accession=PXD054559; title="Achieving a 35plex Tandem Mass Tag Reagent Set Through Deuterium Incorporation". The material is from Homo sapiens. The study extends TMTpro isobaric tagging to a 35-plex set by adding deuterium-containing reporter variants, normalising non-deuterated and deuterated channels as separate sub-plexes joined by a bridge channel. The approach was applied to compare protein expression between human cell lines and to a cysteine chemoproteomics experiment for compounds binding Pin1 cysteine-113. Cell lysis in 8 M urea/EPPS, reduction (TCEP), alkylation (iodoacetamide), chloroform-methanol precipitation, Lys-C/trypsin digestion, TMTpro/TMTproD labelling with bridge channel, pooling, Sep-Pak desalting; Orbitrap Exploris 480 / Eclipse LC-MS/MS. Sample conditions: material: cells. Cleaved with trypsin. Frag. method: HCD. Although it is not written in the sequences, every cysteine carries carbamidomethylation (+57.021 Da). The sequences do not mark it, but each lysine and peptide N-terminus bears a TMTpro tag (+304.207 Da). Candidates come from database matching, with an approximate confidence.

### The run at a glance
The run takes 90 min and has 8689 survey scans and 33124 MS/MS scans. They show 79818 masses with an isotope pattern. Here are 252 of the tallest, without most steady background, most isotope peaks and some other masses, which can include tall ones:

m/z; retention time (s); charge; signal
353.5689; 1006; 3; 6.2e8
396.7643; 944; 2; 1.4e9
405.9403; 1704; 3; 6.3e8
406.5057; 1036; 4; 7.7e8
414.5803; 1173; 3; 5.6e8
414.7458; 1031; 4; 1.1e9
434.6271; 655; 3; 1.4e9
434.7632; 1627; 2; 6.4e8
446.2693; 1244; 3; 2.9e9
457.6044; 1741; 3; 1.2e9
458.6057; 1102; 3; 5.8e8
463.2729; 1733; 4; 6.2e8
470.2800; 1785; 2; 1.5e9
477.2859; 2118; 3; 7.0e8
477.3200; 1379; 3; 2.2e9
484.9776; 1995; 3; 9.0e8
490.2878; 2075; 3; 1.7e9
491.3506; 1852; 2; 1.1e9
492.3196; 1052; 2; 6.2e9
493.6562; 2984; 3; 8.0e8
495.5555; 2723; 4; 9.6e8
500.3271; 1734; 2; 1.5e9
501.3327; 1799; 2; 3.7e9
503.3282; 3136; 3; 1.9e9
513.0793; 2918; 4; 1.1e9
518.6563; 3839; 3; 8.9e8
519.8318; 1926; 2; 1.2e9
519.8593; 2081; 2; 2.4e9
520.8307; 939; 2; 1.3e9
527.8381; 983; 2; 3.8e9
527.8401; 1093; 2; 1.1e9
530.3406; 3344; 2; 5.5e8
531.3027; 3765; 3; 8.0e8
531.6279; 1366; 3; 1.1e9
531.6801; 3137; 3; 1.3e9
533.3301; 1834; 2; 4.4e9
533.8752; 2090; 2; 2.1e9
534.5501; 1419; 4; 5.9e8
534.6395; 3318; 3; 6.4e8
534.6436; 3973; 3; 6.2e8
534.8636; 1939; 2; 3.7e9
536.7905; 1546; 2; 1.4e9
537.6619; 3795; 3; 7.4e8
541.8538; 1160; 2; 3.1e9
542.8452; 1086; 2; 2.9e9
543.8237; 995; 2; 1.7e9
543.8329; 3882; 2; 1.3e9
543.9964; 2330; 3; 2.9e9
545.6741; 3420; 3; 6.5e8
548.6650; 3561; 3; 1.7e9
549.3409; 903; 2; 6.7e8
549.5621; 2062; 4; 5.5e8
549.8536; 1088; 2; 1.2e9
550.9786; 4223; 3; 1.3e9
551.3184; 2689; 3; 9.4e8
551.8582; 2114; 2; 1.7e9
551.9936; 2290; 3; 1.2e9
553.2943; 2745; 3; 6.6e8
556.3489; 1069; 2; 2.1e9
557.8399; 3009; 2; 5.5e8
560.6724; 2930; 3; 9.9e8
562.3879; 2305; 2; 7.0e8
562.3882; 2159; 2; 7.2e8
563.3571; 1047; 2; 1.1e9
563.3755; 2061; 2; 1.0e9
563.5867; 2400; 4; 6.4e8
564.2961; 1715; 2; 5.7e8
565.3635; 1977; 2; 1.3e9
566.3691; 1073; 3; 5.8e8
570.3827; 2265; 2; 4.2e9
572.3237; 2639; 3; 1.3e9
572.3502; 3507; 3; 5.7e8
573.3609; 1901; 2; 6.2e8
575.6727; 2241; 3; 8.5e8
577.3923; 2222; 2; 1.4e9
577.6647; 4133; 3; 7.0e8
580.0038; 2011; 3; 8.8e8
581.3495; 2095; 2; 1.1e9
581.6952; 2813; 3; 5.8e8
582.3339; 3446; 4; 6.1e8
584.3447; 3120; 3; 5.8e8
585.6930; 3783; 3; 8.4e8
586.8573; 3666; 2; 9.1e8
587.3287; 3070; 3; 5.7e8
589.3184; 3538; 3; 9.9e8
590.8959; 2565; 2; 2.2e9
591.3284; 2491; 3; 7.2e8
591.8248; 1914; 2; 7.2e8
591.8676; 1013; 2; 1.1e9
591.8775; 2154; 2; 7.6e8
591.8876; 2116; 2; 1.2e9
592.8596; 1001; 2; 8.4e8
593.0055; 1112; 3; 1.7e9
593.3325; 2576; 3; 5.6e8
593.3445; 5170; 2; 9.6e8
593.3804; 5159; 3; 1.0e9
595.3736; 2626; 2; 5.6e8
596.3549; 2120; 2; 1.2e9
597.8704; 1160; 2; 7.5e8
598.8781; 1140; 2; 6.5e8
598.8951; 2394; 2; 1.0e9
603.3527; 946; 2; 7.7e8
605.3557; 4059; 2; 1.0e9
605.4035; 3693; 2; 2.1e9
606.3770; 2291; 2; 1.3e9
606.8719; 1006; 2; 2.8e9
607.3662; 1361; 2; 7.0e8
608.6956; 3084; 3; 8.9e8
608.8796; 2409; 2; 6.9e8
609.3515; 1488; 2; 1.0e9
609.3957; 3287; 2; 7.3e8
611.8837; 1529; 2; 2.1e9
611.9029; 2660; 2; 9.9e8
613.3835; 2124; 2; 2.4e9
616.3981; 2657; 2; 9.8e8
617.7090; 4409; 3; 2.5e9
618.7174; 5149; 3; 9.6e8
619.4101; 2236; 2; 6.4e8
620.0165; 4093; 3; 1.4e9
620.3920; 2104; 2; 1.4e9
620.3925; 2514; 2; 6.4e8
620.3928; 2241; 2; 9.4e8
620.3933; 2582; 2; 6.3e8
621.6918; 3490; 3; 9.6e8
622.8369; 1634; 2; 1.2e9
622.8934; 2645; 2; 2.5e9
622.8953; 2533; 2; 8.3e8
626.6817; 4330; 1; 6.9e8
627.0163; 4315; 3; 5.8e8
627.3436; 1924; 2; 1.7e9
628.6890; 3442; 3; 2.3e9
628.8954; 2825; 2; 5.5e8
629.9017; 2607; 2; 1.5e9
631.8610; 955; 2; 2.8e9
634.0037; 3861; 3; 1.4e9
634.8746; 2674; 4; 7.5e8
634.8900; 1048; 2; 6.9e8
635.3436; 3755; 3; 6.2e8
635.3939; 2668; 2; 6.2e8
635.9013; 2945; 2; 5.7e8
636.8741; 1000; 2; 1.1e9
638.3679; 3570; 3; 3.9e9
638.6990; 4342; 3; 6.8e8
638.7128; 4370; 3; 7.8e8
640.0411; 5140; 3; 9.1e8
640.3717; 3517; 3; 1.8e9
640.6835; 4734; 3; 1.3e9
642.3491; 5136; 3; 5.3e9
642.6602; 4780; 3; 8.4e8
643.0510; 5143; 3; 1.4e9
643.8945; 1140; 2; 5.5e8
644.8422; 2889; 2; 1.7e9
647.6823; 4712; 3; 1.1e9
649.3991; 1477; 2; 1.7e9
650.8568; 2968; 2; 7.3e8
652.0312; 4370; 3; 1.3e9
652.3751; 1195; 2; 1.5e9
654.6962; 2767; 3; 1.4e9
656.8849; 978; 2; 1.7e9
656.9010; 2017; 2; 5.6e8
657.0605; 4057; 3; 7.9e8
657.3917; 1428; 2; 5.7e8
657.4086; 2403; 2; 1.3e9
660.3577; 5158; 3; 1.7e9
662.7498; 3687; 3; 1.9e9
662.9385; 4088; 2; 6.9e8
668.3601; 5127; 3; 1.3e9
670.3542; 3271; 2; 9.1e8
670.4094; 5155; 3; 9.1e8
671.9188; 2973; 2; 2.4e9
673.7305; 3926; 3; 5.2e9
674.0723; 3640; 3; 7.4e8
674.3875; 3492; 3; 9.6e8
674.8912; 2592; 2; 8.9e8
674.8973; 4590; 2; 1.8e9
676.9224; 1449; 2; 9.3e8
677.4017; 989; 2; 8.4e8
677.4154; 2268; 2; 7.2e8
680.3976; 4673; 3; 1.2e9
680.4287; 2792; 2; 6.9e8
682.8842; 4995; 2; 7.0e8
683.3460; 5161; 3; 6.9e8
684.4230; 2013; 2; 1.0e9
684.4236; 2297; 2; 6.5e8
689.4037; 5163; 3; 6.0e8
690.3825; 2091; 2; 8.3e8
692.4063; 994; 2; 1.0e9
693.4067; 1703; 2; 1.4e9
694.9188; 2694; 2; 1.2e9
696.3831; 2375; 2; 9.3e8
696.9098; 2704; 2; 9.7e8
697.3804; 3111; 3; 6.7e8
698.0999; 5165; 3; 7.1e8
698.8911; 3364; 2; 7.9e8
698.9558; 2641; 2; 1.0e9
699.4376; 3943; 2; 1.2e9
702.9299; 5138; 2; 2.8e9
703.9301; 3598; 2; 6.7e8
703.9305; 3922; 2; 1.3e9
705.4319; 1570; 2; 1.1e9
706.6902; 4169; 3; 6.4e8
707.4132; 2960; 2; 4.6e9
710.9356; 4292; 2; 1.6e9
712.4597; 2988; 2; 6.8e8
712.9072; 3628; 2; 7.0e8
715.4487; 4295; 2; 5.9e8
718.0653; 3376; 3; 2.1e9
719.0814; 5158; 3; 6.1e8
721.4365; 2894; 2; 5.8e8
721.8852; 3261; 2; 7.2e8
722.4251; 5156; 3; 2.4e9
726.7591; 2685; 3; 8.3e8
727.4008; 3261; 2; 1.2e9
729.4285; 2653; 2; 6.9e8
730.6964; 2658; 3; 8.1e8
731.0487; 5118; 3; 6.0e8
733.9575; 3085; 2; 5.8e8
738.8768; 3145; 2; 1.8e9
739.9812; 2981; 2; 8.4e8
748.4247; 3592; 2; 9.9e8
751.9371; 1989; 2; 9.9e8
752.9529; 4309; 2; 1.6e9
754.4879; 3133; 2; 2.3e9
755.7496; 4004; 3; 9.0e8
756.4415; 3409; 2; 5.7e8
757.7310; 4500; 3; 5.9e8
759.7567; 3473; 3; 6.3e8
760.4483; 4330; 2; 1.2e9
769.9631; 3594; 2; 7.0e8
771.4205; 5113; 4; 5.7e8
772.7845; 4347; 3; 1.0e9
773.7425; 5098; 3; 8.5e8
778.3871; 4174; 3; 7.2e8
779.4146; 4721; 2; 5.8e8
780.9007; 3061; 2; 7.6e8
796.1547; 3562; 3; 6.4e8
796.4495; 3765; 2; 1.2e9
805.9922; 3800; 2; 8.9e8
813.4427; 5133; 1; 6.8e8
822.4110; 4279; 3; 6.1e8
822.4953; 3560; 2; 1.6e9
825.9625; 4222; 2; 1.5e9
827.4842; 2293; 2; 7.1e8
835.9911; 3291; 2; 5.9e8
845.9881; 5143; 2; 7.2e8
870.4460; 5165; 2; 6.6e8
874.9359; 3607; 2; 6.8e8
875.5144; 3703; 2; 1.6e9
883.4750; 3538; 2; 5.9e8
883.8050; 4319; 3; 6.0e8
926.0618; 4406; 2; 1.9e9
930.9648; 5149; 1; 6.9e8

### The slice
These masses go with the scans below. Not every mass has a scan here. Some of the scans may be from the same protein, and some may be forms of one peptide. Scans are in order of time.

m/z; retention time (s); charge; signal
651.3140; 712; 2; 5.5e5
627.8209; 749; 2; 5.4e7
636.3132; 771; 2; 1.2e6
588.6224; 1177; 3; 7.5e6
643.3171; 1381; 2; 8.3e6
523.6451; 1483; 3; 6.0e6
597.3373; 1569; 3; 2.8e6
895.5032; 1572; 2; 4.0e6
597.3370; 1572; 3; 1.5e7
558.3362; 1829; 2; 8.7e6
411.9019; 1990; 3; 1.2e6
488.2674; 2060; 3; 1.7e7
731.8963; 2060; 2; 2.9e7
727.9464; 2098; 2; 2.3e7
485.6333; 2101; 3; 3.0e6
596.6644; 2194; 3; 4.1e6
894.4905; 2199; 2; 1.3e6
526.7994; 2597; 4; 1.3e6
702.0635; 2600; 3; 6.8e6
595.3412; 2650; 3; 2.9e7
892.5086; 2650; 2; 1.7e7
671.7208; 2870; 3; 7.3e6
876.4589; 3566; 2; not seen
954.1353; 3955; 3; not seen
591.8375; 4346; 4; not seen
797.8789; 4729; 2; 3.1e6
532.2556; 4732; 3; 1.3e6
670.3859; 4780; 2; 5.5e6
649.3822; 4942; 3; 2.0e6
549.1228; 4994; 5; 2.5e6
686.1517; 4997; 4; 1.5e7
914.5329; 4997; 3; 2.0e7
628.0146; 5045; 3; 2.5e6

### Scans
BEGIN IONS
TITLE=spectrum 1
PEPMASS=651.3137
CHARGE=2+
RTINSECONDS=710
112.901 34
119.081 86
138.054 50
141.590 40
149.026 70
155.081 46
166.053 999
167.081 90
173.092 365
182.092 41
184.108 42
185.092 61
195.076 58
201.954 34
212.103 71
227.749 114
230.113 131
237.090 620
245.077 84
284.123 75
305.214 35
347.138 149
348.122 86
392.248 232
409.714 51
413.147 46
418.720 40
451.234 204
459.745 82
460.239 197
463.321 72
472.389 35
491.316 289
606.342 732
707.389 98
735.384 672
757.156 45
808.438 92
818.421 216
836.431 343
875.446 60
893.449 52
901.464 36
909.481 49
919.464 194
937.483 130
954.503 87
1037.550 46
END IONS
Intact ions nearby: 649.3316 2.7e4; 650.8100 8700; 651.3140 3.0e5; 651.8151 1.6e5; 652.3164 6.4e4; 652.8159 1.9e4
Interpreted peaks: 166.053 -> y1, 173.092 -> y2-CH4SO, 212.103 -> int(TQ-H2O), 230.113 -> int(TQ), 237.090 -> y2, 245.077 -> int(DE), 305.214 -> whole tag, 347.138 -> y3-H2O, 348.122 -> y3-NH3, 392.248 -> b1, 463.321 -> a2, 491.316 -> b2, 606.342 -> b3, 707.389 -> a4, 735.384 -> b4, 808.438 -> a5, 818.421 -> b5-H2O, 836.431 -> b5, 909.481 -> a6, 919.464 -> b6-H2O, 937.483 -> b6
Rank 1: SVDETTQAM(+15.99)
Est. probability: 99%
Protein: Splicing factor U2AF 65 kDa subunit (U2AF2, P26368)

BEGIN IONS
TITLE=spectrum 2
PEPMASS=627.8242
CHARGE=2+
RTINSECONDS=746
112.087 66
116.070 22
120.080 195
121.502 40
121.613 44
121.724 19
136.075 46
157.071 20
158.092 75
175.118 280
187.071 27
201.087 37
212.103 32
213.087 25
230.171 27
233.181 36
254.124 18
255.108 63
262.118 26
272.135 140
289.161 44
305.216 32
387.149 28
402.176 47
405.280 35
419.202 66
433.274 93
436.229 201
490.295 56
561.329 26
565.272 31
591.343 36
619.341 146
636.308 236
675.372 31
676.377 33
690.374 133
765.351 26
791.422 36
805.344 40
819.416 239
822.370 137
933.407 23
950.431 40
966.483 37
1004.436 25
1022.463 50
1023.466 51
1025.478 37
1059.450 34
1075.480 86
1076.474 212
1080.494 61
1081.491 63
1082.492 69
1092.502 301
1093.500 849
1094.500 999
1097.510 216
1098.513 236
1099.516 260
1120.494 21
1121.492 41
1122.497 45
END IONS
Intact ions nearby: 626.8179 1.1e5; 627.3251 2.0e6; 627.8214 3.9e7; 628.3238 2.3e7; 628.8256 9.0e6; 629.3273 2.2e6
Interpreted peaks: 112.087 -> Imm-R-NH3, 120.080 -> Imm-F, 158.092 -> y1-NH3, 175.118 -> y1, 272.135 -> y2-NH3, 289.161 -> y2, 305.216 -> whole tag, 387.149 -> int(GEAE), 405.280 -> a1, 419.202 -> y3-NH3, 433.274 -> b1, 436.229 -> y3, 490.295 -> b2, 565.272 -> y4, 591.343 -> a3, 619.341 -> b3, 636.308 -> y5, 690.374 -> b4, 765.351 -> y6, 791.422 -> a5, 805.344 -> y7-NH3, 819.416 -> b5, 822.370 -> y7, 966.483 -> b6
Rank 1: QGEAEFNR
Est. probability: 99%
Protein: Alpha-actinin-4 (ACTN4, O43707)

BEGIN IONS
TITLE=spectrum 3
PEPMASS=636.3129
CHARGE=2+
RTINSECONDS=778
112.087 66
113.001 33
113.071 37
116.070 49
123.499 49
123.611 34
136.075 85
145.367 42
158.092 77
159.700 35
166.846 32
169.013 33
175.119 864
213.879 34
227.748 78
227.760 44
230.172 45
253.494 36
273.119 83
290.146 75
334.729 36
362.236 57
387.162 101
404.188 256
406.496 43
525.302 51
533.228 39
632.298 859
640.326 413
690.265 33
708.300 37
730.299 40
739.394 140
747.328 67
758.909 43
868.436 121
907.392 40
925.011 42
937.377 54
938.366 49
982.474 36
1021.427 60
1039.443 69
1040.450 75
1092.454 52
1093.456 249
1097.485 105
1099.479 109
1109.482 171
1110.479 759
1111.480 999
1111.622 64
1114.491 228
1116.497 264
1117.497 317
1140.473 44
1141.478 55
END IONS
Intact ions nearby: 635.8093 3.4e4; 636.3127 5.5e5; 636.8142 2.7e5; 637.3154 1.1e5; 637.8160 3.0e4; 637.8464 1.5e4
Interpreted peaks: 112.087 -> Imm-R-NH3, 136.075 -> Imm-Y, 158.092 -> y1-NH3, 175.119 -> y1, 273.119 -> y2-NH3, 290.146 -> y2, 362.236 -> b1, 387.162 -> y3-NH3, 404.188 -> y3, 525.302 -> b2, 533.228 -> y4, 632.298 -> y5, 640.326 -> b3, 730.299 -> y6-NH3, 739.394 -> b4, 747.328 -> y6, 868.436 -> b5, 982.474 -> b6
Rank 1: GYDVENDR
Est. probability: 99%
Protein: Alpha-actinin-4 (ACTN4, O43707)

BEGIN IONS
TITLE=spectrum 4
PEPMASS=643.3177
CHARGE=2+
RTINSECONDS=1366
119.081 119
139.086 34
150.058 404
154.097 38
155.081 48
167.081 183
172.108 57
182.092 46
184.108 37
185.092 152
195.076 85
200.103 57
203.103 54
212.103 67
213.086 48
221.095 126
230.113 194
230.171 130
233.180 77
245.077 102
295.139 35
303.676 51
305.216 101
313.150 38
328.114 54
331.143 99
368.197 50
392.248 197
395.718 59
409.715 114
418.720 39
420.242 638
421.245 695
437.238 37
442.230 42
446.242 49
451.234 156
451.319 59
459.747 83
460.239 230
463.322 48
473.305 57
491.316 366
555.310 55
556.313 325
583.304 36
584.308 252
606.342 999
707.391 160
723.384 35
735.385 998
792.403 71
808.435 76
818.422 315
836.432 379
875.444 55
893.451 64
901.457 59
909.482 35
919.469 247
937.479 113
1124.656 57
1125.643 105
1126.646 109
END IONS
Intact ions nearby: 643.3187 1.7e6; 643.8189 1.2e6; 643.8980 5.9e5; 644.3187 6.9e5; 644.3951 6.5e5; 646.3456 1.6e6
Against scan 1, this peptide measures about 15.99 Da lighter. Recurring here: that scan's b1, b2, b3, b4, b5 and b6. Moved by the same mass: scan 1's y1 to 150.058, y2 to 221.095.
Interpreted peaks: 150.058 -> y1, 172.108 -> int(QA-CO), 185.092 -> int(TT-H2O), 200.103 -> int(QA), 203.103 -> int(TT), 212.103 -> int(TQ-H2O), 221.095 -> y2, 230.113 -> int(TQ), 245.077 -> int(DE), 305.216 -> whole tag, 331.143 -> y3-H2O, 392.248 -> b1, 463.322 -> a2, 473.305 -> b2-H2O, 491.316 -> b2, 606.342 -> b3, 707.391 -> a4, 735.385 -> b4, 808.435 -> a5, 818.422 -> b5-H2O, 836.432 -> b5, 909.482 -> a6, 919.469 -> b6-H2O, 937.479 -> b6
Rank 1: SVDETTQAM
Est. probability: 99%
Protein: Splicing factor U2AF 65 kDa subunit (U2AF2, P26368)

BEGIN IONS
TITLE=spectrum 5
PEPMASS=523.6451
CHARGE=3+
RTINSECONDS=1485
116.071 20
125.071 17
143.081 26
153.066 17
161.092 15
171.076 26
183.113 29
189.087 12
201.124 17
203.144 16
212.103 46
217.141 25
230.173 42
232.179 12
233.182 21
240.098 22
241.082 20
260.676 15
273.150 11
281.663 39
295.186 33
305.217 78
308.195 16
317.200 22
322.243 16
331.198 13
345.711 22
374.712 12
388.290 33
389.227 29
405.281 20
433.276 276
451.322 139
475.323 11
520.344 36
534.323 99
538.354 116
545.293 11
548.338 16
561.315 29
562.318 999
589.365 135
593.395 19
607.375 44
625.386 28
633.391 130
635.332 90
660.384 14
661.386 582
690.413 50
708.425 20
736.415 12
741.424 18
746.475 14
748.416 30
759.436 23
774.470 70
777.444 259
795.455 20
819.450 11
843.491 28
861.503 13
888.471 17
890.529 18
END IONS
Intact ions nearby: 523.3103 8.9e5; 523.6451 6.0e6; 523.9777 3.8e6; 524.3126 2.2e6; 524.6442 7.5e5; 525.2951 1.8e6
Interpreted peaks: none
Rank 1: no confident match

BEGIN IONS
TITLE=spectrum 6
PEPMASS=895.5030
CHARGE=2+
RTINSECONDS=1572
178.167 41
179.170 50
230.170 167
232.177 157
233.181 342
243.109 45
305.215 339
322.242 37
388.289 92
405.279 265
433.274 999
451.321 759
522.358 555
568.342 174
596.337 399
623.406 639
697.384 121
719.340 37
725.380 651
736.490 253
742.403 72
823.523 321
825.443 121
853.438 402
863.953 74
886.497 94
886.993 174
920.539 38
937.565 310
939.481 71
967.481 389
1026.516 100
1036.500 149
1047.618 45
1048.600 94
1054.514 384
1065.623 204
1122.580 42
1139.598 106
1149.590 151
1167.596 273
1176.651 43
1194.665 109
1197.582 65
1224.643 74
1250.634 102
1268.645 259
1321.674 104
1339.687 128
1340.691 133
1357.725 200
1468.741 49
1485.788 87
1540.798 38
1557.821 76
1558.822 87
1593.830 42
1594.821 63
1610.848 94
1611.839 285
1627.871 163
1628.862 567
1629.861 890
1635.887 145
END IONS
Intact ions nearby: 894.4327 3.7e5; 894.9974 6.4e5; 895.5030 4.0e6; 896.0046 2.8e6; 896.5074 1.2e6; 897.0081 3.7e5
Interpreted peaks: 243.109 -> int(QN), 305.215 -> whole tag, 405.279 -> a1, 433.274 -> b1, 451.321 -> y1, 522.358 -> y2, 568.342 -> a2, 596.337 -> b2, 623.406 -> y3, 697.384 -> a3, 725.380 -> b3, 736.490 -> y4, 823.523 -> y5, 825.443 -> a4, 853.438 -> b4, 886.497 -> parent-H2O++, 886.993 -> parent-NH3++, 920.539 -> y6-NH3, 937.565 -> y6, 939.481 -> a5, 967.481 -> b5, 1026.516 -> a6, 1036.500 -> b6-H2O, 1047.618 -> y7-H2O, 1048.600 -> y7-NH3, 1054.514 -> b6, 1065.623 -> y7, 1139.598 -> a7, 1149.590 -> b7-H2O, 1167.596 -> b7, 1176.651 -> y8-H2O, 1194.665 -> y8, 1250.634 -> b8-H2O, 1268.645 -> b8, 1321.674 -> b9-H2O, 1339.687 -> b9, 1340.691 -> b9 M+1, 1357.725 -> y9
Rank 1: QYEQNSLTAK
Est. probability: 99%
Protein: Rho GTPase-activating protein 29 (ARHGAP29, Q52LW3)

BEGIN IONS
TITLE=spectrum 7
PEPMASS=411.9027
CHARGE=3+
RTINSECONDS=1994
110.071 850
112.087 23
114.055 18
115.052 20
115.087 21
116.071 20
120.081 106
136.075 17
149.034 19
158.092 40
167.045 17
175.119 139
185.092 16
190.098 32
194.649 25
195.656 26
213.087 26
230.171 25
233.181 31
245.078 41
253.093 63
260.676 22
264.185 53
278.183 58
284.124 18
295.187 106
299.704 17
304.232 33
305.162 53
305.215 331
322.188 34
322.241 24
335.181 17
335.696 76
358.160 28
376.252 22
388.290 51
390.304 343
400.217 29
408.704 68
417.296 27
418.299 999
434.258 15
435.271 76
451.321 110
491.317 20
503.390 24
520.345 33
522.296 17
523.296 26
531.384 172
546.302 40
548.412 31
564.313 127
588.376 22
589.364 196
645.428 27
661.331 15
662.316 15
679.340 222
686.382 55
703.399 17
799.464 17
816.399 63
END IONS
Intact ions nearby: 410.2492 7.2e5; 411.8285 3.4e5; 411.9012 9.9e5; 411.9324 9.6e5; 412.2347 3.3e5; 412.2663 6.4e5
Interpreted peaks: 110.071 -> Imm-H, 112.087 -> Imm-R-NH3, 120.081 -> Imm-F, 158.092 -> y1-NH3, 175.119 -> y1, 245.078 -> int(DE), 253.093 -> int(HD), 278.183 -> b2++, 305.162 -> y2-NH3, 305.215 -> whole tag, 322.188 -> y2, 335.696 -> b3++, 358.160 -> int(DEL), 390.304 -> a1, 400.217 -> b4++, 408.704 -> y6++, 418.299 -> b1, 435.271 -> y3, 546.302 -> y4-H2O, 564.313 -> y4, 661.331 -> y5-H2O, 662.316 -> y5-NH3, 679.340 -> y5, 816.399 -> y6
Rank 1: LHDELFR
Est. probability: 99%
Protein: ATP-binding cassette sub-family C member 5 (ABCC5, O15440)

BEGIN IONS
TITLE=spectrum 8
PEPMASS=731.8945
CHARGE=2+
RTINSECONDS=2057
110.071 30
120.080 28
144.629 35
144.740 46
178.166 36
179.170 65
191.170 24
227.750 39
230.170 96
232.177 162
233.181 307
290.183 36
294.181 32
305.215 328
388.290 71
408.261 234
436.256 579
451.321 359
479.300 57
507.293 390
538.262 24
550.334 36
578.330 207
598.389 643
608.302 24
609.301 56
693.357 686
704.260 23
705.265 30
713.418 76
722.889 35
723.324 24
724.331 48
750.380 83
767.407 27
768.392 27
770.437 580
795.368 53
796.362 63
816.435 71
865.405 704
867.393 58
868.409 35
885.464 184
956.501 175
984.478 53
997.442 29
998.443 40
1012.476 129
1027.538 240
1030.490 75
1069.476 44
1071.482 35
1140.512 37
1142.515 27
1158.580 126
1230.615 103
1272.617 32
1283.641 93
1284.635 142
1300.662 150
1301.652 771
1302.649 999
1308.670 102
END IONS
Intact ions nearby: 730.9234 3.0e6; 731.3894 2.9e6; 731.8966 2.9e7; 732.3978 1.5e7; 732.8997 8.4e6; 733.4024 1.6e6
Interpreted peaks: 120.080 -> Imm-F, 305.215 -> whole tag, 408.261 -> a1, 436.256 -> b1, 451.321 -> y1, 479.300 -> a2, 507.293 -> b2, 550.334 -> a3, 578.330 -> b3, 598.389 -> y2, 693.357 -> b4, 713.418 -> y3, 722.889 -> parent-H2O++, 750.380 -> b5, 770.437 -> y4, 865.405 -> b6, 885.464 -> y5, 956.501 -> y6, 984.478 -> a7, 1012.476 -> b7, 1027.538 -> y7
Rank 1: MAADGDFK
Est. probability: 99%
Protein: Galectin-1 (LGALS1, P09382)

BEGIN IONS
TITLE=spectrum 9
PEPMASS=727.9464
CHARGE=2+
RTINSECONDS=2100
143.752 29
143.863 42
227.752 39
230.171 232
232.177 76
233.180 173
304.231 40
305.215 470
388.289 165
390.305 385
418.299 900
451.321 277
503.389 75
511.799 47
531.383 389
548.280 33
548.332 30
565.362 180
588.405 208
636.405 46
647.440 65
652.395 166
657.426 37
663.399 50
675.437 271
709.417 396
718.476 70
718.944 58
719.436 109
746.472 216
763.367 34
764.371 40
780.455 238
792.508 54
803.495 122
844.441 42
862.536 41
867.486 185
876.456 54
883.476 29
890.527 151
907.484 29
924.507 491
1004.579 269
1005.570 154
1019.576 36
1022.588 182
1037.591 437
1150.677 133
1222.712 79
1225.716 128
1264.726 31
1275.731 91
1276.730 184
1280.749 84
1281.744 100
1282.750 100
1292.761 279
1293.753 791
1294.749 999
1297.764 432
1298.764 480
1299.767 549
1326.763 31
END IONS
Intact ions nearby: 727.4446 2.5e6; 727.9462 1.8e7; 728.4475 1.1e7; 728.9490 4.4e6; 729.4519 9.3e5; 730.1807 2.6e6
Interpreted peaks: 305.215 -> whole tag, 390.305 -> a1, 418.299 -> b1, 451.321 -> y1, 503.389 -> a2, 531.383 -> b2, 548.332 -> y2-NH3, 565.362 -> y2, 588.405 -> b3, 647.440 -> a4, 652.395 -> y3, 657.426 -> b4-H2O, 675.437 -> b4, 709.417 -> y4, 718.476 -> a5, 718.944 -> parent-H2O++, 719.436 -> parent-NH3++, 746.472 -> b5, 780.455 -> y5, 803.495 -> b6, 862.536 -> a7, 867.486 -> y6, 890.527 -> b7, 907.484 -> y7-NH3, 924.507 -> y7, 1004.579 -> b8, 1019.576 -> y8-H2O, 1037.591 -> y8
Rank 1: LLGSAGSNK
Est. probability: 99%
Protein: Ribosome quality control complex subunit NEMF (NEMF, O60524)

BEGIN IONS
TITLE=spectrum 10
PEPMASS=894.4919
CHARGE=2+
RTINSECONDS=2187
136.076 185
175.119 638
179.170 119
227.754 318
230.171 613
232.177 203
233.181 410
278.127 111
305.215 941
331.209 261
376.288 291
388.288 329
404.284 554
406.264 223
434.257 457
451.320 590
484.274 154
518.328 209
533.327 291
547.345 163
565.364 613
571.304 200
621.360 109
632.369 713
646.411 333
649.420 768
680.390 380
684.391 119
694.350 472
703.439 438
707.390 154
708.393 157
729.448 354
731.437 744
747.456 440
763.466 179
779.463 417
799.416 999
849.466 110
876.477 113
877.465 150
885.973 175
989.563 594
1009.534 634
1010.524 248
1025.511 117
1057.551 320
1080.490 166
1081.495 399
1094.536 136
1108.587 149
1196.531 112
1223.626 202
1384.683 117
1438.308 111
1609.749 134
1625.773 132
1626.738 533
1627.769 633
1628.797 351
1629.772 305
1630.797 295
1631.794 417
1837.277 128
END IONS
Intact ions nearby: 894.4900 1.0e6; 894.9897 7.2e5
Interpreted peaks: 136.076 -> Imm-Y, 305.215 -> whole tag, 376.288 -> a1, 404.284 -> b1, 451.320 -> y1, 518.328 -> b2, 565.364 -> y2, 632.369 -> b3, 680.390 -> y3, 703.439 -> a4, 731.437 -> b4, 779.463 -> y4, 885.973 -> parent-NH3++, 1009.534 -> b6, 1057.551 -> y6, 1108.587 -> b7, 1223.626 -> b8
Rank 1: VNNVYDVDNK
Est. probability: 99%
Protein: Ribosome quality control complex subunit NEMF (NEMF, O60524)

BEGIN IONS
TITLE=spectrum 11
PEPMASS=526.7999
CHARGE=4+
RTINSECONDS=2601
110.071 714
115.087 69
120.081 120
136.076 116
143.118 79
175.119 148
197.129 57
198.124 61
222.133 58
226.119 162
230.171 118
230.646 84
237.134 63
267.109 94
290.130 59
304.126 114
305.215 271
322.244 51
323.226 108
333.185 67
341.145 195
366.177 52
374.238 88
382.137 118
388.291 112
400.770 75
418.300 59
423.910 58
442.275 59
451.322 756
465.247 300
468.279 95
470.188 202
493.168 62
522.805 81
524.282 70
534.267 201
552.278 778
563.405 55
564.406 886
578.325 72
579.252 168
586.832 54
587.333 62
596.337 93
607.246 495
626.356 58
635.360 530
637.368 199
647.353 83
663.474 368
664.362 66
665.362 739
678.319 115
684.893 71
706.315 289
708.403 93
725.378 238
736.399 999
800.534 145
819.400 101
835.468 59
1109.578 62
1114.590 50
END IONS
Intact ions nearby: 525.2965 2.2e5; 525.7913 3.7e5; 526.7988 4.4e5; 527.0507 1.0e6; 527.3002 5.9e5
Interpreted peaks: 110.071 -> Imm-H, 197.129 -> int(VP), 198.124 -> int(PQ-CO), 226.119 -> int(PQ), 237.134 -> int(HV), 267.109 -> int(EH), 305.215 -> whole tag, 341.145 -> int(PQD), 366.177 -> int(EHV), 382.137 -> int(DEH), 400.770 -> y4++, 423.910 -> y8+++, 451.322 -> y1, 465.247 -> b1, 470.188 -> int(PQDE), 522.805 -> y6++, 524.282 -> a2, 534.267 -> b2-H2O, 552.278 -> b2, 564.406 -> y2, 578.325 -> y7-NH3++, 586.832 -> y7++, 587.333 -> y7++ M+1, 607.246 -> int(PQDEH), 626.356 -> y8-H2O++, 635.360 -> y8++, 637.368 -> a3, 647.353 -> b3-H2O, 663.474 -> y3, 665.362 -> b3, 684.893 -> y9++, 706.315 -> int(PQDEHV), 708.403 -> a4, 736.399 -> b4, 800.534 -> y4, 835.468 -> b5
Rank 1: CSLAVPQDEHVIK
Est. probability: 99%
Protein: Zinc finger CCCH domain-containing protein 7A (ZC3H7A, Q8IWR0)

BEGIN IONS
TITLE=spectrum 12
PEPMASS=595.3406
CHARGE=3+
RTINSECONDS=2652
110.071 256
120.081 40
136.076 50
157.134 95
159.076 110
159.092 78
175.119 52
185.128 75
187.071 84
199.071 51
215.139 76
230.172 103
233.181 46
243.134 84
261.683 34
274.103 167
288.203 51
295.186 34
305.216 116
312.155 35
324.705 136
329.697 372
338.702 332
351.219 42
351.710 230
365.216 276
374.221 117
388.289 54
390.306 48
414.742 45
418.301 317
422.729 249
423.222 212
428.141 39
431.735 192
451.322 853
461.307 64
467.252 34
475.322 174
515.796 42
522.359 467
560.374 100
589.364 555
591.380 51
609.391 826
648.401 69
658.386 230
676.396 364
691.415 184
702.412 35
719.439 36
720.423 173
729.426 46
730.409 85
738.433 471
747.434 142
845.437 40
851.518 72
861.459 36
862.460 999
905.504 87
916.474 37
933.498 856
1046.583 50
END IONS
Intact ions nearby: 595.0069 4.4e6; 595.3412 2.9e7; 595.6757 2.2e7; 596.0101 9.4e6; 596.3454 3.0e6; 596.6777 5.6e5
Interpreted peaks: 157.134 -> int(AL-CO), 159.076 -> int(SA), 185.128 -> int(AL), 187.071 -> int(AD), 215.139 -> int(LE-CO), 243.134 -> int(LE), 261.683 -> y2++, 274.103 -> int(SAD), 305.216 -> whole tag, 390.306 -> a1, 418.301 -> b1, 451.322 -> y1, 475.322 -> b2, 522.359 -> y2, 589.364 -> b3, 591.380 -> y3-H2O, 609.391 -> y3, 648.401 -> a4, 658.386 -> b4-H2O, 676.396 -> b4, 719.439 -> a5, 720.423 -> y4-H2O, 729.426 -> b5-H2O, 730.409 -> b5-NH3, 738.433 -> y4, 747.434 -> b5, 845.437 -> b6-NH3, 851.518 -> y5, 862.460 -> b6, 905.504 -> a7, 916.474 -> b7-NH3, 933.498 -> b7, 1046.583 -> b8
Rank 1: LGNSADALESAK
Est. probability: 99%
Protein: Peroxisomal membrane protein 11B (PEX11B, O96011)

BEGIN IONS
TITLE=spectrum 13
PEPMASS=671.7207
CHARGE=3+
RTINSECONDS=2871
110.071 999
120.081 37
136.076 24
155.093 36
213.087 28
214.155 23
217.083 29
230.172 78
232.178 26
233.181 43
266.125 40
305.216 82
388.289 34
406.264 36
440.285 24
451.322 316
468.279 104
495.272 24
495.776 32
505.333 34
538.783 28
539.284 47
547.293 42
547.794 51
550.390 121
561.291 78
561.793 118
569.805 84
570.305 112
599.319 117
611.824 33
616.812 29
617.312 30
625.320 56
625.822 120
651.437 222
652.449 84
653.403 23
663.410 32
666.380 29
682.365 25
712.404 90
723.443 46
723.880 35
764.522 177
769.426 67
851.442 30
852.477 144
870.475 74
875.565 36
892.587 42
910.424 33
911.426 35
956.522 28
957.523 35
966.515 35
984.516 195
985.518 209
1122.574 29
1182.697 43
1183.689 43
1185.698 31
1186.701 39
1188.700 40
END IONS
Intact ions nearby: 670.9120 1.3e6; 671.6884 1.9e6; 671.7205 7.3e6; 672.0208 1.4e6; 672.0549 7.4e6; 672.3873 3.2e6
Interpreted peaks: 110.071 -> Imm-H, 136.076 -> Imm-Y, 266.125 -> int(HQ), 305.216 -> whole tag, 440.285 -> a1, 451.322 -> y1, 468.279 -> b1, 550.390 -> y2, 561.291 -> b7++, 599.319 -> b2, 616.812 -> b8-NH3++, 617.312 -> b8-NH3++ M+1, 625.320 -> b8++, 651.437 -> y3, 712.404 -> b3, 723.880 -> b10-NH3++, 764.522 -> y4, 769.426 -> b4, 870.475 -> b5, 892.587 -> y5, 956.522 -> a6, 966.515 -> b6-H2O, 984.516 -> b6, 985.518 -> b6 M+1
Rank 1: YMLGTNHQLTVK
Est. probability: 99%
Protein: Protein DOP1B (DOP1B, Q9Y3R5)

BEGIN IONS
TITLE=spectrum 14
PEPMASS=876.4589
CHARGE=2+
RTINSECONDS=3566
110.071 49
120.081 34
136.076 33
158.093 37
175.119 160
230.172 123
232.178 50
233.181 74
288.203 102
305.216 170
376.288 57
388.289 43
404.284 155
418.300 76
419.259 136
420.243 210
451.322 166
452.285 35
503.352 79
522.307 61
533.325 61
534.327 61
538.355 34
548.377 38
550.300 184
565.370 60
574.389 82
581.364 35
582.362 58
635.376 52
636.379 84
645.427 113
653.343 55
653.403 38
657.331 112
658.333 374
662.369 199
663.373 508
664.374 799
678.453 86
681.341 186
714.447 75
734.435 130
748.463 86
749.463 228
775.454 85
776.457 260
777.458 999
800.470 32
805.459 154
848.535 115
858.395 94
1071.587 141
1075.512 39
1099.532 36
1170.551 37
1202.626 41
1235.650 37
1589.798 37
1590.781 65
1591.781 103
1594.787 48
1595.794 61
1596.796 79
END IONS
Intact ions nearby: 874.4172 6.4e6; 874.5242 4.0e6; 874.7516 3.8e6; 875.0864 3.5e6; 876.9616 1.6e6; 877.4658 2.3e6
Interpreted peaks: 120.081 -> Imm-F, 305.216 -> whole tag, 419.259 -> b1, 451.322 -> y1, 522.307 -> a2, 550.300 -> b2, 582.362 -> y2, 636.379 -> y3-NH3, 653.343 -> a3, 653.403 -> y3, 658.333 -> y9-H2O++, 681.341 -> b3, 800.470 -> y4, 1071.587 -> y7, 1099.532 -> b7, 1202.626 -> y8
Rank 1: NMMPSSFAMK
Est. probability: 99%
Protein: Ribosome quality control complex subunit NEMF (NEMF, O60524)

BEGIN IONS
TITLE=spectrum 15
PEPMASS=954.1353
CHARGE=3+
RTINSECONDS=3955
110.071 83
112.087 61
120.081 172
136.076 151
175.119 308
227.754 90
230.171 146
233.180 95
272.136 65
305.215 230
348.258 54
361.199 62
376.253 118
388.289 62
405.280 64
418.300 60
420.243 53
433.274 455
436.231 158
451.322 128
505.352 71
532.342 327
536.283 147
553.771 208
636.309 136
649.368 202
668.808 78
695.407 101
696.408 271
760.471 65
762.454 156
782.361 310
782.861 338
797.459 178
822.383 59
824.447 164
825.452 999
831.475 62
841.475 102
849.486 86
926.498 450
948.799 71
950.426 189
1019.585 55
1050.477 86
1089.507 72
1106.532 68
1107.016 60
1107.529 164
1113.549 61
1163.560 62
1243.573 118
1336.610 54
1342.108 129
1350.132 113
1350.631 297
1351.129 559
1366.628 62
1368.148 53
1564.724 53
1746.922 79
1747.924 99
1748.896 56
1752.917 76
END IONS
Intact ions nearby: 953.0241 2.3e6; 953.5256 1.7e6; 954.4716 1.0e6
Compared with scan 2, the neutral mass is about 1605.75 Da heavier. Recurring here: that scan's y1, y3, y5 and y7.
Interpreted peaks: 112.087 -> Imm-R-NH3, 120.081 -> Imm-F, 136.076 -> Imm-Y, 175.119 -> y1, 272.136 -> y2-NH3, 305.215 -> whole tag, 348.258 -> a1, 376.253 -> b1, 436.231 -> y3, 536.283 -> b2, 553.771 -> y9++, 636.309 -> y5, 649.368 -> b3, 762.454 -> b4, 782.361 -> y13++, 782.861 -> y13++ M+1, 822.383 -> y7, 831.475 -> b5-H2O, 849.486 -> b5, 950.426 -> y8, 1019.585 -> b7, 1089.507 -> y9-NH3, 1106.532 -> y9
Rank 1: ACLISLGYDVENDRQGEAEFNR
Est. probability: 99%
Protein: Alpha-actinin-4 (ACTN4, O43707)

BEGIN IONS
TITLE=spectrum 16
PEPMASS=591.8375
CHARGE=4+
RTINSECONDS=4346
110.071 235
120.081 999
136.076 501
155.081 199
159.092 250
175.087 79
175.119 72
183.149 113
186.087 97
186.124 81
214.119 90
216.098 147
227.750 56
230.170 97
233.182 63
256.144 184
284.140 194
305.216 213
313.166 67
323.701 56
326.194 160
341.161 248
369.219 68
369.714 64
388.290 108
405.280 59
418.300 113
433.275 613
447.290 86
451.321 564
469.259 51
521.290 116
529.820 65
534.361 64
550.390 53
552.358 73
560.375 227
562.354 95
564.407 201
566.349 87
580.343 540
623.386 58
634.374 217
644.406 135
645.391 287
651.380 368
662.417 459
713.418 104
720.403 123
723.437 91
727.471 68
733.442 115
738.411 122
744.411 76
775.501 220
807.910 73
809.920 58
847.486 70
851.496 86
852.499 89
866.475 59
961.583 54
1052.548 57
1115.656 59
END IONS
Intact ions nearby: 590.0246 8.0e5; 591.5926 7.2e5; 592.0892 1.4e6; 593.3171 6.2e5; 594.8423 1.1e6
Interpreted peaks: none
Rank 1: unidentified

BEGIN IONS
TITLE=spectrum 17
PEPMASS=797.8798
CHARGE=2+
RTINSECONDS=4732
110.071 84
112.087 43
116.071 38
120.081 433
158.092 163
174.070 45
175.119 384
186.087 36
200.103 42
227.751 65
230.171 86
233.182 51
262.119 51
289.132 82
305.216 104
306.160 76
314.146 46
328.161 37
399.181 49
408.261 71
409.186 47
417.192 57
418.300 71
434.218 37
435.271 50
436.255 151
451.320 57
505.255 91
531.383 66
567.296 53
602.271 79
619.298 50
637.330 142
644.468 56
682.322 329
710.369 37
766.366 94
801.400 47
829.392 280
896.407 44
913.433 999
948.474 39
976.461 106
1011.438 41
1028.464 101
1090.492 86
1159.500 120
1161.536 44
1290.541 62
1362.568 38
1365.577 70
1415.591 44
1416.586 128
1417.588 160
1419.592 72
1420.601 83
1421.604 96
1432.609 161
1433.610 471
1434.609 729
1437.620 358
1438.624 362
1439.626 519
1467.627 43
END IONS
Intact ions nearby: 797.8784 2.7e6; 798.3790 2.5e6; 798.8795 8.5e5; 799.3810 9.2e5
Interpreted peaks: 112.087 -> Imm-R-NH3, 120.081 -> Imm-F, 158.092 -> y1-NH3, 175.119 -> y1, 186.087 -> int(NA), 200.103 -> int(AQ), 262.119 -> int(FN), 289.132 -> y2-NH3, 305.216 -> whole tag, 306.160 -> y2, 314.146 -> int(NAQ), 408.261 -> a1, 409.186 -> int(FFN), 417.192 -> y3-NH3, 434.218 -> y3, 436.255 -> b1, 505.255 -> y4, 567.296 -> b2, 602.271 -> y5-NH3, 619.298 -> y5, 682.322 -> b3, 766.366 -> y6, 801.400 -> a4, 829.392 -> b4, 896.407 -> y7-NH3, 913.433 -> y7, 976.461 -> b5, 1011.438 -> y8-NH3, 1028.464 -> y8, 1090.492 -> b6, 1159.500 -> y9, 1161.536 -> b7
Rank 1: MMDFFNAQMR
Est. probability: 99%
Protein: Splicing factor U2AF 65 kDa subunit (U2AF2, P26368)

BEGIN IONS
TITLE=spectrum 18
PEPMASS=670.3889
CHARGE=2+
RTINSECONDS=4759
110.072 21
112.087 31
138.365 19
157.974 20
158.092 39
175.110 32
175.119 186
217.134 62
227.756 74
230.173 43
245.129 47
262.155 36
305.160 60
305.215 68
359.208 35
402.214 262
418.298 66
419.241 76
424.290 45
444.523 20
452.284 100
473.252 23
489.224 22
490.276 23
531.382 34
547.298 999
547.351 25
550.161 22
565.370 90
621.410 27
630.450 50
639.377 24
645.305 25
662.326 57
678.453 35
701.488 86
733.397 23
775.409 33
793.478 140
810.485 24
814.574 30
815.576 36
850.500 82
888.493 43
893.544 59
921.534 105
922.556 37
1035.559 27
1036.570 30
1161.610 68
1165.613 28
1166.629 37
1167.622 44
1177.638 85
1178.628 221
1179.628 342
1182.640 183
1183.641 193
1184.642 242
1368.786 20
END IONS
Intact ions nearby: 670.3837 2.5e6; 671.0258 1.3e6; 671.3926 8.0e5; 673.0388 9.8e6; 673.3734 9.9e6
Interpreted peaks: 112.087 -> Imm-R-NH3, 158.092 -> y1-NH3, 175.119 -> y1, 217.134 -> int(PF-CO), 245.129 -> int(PF), 305.160 -> y2-NH3, 305.215 -> whole tag, 402.214 -> y3-NH3, 419.241 -> y3, 424.290 -> a1, 452.284 -> b1, 473.252 -> y4-NH3, 490.276 -> y4, 547.298 -> y5, 547.351 -> b2-H2O, 565.370 -> b2, 645.305 -> y6-NH3, 662.326 -> y6, 678.453 -> b3, 775.409 -> y7, 793.478 -> b4, 850.500 -> b5, 888.493 -> y8, 893.544 -> a6, 921.534 -> b6
Rank 1: FLLDGAPFR
Est. probability: 99%
Protein: Beta-galactosidase-1-like protein (GLB1L, Q6UWU2)

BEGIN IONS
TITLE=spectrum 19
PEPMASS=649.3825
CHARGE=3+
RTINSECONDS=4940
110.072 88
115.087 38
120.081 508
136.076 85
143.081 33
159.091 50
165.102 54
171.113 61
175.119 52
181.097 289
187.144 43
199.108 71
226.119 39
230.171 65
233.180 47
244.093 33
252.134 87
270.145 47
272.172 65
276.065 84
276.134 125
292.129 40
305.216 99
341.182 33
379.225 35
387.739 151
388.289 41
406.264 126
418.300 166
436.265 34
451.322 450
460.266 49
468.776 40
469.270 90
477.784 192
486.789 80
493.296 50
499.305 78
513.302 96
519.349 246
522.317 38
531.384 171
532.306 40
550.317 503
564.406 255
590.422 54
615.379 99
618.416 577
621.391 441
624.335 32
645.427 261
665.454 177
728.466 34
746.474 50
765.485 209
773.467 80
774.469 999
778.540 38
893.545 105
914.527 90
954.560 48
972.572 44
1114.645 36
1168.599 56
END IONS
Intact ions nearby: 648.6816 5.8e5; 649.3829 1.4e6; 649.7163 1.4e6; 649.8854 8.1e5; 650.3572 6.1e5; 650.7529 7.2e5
Interpreted peaks: 120.081 -> Imm-F, 305.216 -> whole tag, 406.264 -> b1, 451.322 -> y1, 519.349 -> b2, 564.406 -> y2, 590.422 -> a3, 618.416 -> b3, 665.454 -> y3, 765.485 -> b4, 778.540 -> y4, 893.545 -> b5, 1168.599 -> b7
Rank 1: TLVFQCDLTLK
Est. probability: 99%
Protein: Rho GTPase-activating protein 29 (ARHGAP29, Q52LW3)

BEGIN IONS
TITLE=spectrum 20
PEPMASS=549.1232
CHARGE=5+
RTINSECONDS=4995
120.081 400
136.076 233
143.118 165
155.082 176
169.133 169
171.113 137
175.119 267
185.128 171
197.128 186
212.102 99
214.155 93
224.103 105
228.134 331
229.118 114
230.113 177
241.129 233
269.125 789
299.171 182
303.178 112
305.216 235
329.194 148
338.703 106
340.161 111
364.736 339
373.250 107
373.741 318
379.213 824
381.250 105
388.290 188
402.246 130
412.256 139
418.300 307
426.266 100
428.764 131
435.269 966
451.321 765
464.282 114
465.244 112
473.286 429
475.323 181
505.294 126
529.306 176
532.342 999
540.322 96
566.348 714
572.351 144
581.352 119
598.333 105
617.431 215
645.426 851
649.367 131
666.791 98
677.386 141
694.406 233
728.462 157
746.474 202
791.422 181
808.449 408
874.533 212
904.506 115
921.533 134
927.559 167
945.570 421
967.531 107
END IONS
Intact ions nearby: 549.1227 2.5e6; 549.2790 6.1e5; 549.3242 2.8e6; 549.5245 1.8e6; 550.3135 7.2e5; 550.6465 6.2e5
Interpreted peaks: 228.134 -> int(GGL), 269.125 -> int(PGN), 299.171 -> int(AVQ), 305.216 -> whole tag, 338.703 -> y3-H2O++, 340.161 -> int(APGN), 381.250 -> int(PVLA), 412.256 -> int(LAVQ), 418.300 -> b1, 451.321 -> y1, 465.244 -> int(PGNPV), 475.323 -> b2, 532.342 -> b3, 566.348 -> y2, 617.431 -> a4, 645.426 -> b4, 677.386 -> y3-NH3, 694.406 -> y3, 728.462 -> b5-H2O, 746.474 -> b5, 791.422 -> y4-NH3, 808.449 -> y4, 874.533 -> b6, 904.506 -> y5-NH3, 921.533 -> y5, 927.559 -> b7-H2O, 945.570 -> b7
Rank 1: LGGLTQAPGNPVLAVQINQDK
Est. probability: 99%
Protein: Splicing factor U2AF 65 kDa subunit (U2AF2, P26368)

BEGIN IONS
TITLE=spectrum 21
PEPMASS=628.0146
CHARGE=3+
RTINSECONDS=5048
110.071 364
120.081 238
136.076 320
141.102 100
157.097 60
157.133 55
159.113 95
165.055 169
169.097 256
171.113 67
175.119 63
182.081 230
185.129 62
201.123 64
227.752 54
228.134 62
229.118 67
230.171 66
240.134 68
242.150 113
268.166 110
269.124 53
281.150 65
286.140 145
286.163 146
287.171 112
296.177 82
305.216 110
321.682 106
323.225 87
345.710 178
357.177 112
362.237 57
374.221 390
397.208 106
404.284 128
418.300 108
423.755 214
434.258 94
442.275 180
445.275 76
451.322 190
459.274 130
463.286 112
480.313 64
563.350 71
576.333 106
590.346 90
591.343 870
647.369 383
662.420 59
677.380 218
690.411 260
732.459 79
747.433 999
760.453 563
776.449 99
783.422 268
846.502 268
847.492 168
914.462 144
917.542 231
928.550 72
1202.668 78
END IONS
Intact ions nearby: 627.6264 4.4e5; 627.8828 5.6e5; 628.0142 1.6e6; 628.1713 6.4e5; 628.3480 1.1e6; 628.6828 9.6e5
Interpreted peaks: 136.076 -> Imm-Y, 182.081 -> y1, 228.134 -> int(GVA), 242.150 -> int(ALG), 281.150 -> y2, 286.140 -> int(LGD), 305.216 -> whole tag, 357.177 -> int(DLQ), 362.237 -> b1, 445.275 -> b2-H2O, 463.286 -> b2, 563.350 -> a3, 591.343 -> b3, 662.420 -> a4, 690.411 -> b4, 747.433 -> b5, 846.502 -> b6, 917.542 -> b7, 1202.668 -> b10
Rank 1: GTQVGVALGDLQASVY
Est. probability: 99%
Protein: Sedoheptulokinase (SHPK, Q9UHJ6)

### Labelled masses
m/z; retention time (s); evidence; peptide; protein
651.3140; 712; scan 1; SVDETTQAM(+15.99); U2AF2
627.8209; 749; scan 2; QGEAEFNR; ACTN4
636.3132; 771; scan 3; GYDVENDR; ACTN4
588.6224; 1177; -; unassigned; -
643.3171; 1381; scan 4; SVDETTQAM; U2AF2
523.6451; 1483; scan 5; unassigned; -
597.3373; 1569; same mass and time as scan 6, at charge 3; QYEQNSLTAK; ARHGAP29
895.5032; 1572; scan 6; QYEQNSLTAK; ARHGAP29
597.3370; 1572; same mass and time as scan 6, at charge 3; QYEQNSLTAK; ARHGAP29
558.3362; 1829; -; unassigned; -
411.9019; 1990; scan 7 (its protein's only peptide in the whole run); LHDELFR; ABCC5 (rests on one peptide)
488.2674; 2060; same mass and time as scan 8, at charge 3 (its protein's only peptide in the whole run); MAADGDFK; LGALS1 (rests on one peptide)
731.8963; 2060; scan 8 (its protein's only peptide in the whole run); MAADGDFK; LGALS1 (rests on one peptide)
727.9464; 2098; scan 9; LLGSAGSNK; NEMF
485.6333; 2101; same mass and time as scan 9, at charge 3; LLGSAGSNK; NEMF
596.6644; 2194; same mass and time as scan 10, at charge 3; VNNVYDVDNK; NEMF
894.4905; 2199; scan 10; VNNVYDVDNK; NEMF
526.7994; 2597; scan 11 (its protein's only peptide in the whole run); CSLAVPQDEHVIK; ZC3H7A (rests on one peptide)
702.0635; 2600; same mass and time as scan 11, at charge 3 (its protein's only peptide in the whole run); CSLAVPQDEHVIK; ZC3H7A (rests on one peptide)
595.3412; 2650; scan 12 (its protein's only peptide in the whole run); LGNSADALESAK; PEX11B (rests on one peptide)
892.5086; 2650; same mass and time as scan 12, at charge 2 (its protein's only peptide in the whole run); LGNSADALESAK; PEX11B (rests on one peptide)
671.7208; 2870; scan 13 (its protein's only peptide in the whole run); YMLGTNHQLTVK; DOP1B (rests on one peptide)
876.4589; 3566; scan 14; NMMPSSFAMK; NEMF
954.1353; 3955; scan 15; ACLISLGYDVENDRQGEAEFNR; ACTN4
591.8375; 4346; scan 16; unassigned; -
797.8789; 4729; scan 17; MMDFFNAQMR; U2AF2
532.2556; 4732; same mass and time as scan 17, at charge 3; MMDFFNAQMR; U2AF2
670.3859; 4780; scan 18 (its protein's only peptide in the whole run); FLLDGAPFR; GLB1L (rests on one peptide)
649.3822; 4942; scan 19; TLVFQCDLTLK; ARHGAP29
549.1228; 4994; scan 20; LGGLTQAPGNPVLAVQINQDK; U2AF2
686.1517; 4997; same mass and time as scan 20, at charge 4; LGGLTQAPGNPVLAVQINQDK; U2AF2
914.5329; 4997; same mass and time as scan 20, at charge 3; LGGLTQAPGNPVLAVQINQDK; U2AF2
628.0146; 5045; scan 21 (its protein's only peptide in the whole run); GTQVGVALGDLQASVY; SHPK (rests on one peptide)

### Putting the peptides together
- Scans 1, 4, 17 and 20: 3 peptides of Splicing factor U2AF 65 kDa subunit (U2AF2, P26368). These scans cover residues 165-195 and 204-212 of its 475 residues.
- Scans 2, 3 and 15: 3 peptides of Alpha-actinin-4 (ACTN4, O43707). These scans cover residues 792-813 of its 911 residues.
- Scans 6 and 19: 2 peptides of Rho GTPase-activating protein 29 (ARHGAP29, Q52LW3). These scans cover residues 416-426 and 1084-1093 of its 1261 residues.
- Scans 9, 10 and 14: 3 peptides of Ribosome quality control complex subunit NEMF (NEMF, O60524). These scans cover residues 26-35, 68-77 and 897-905 of its 1076 residues.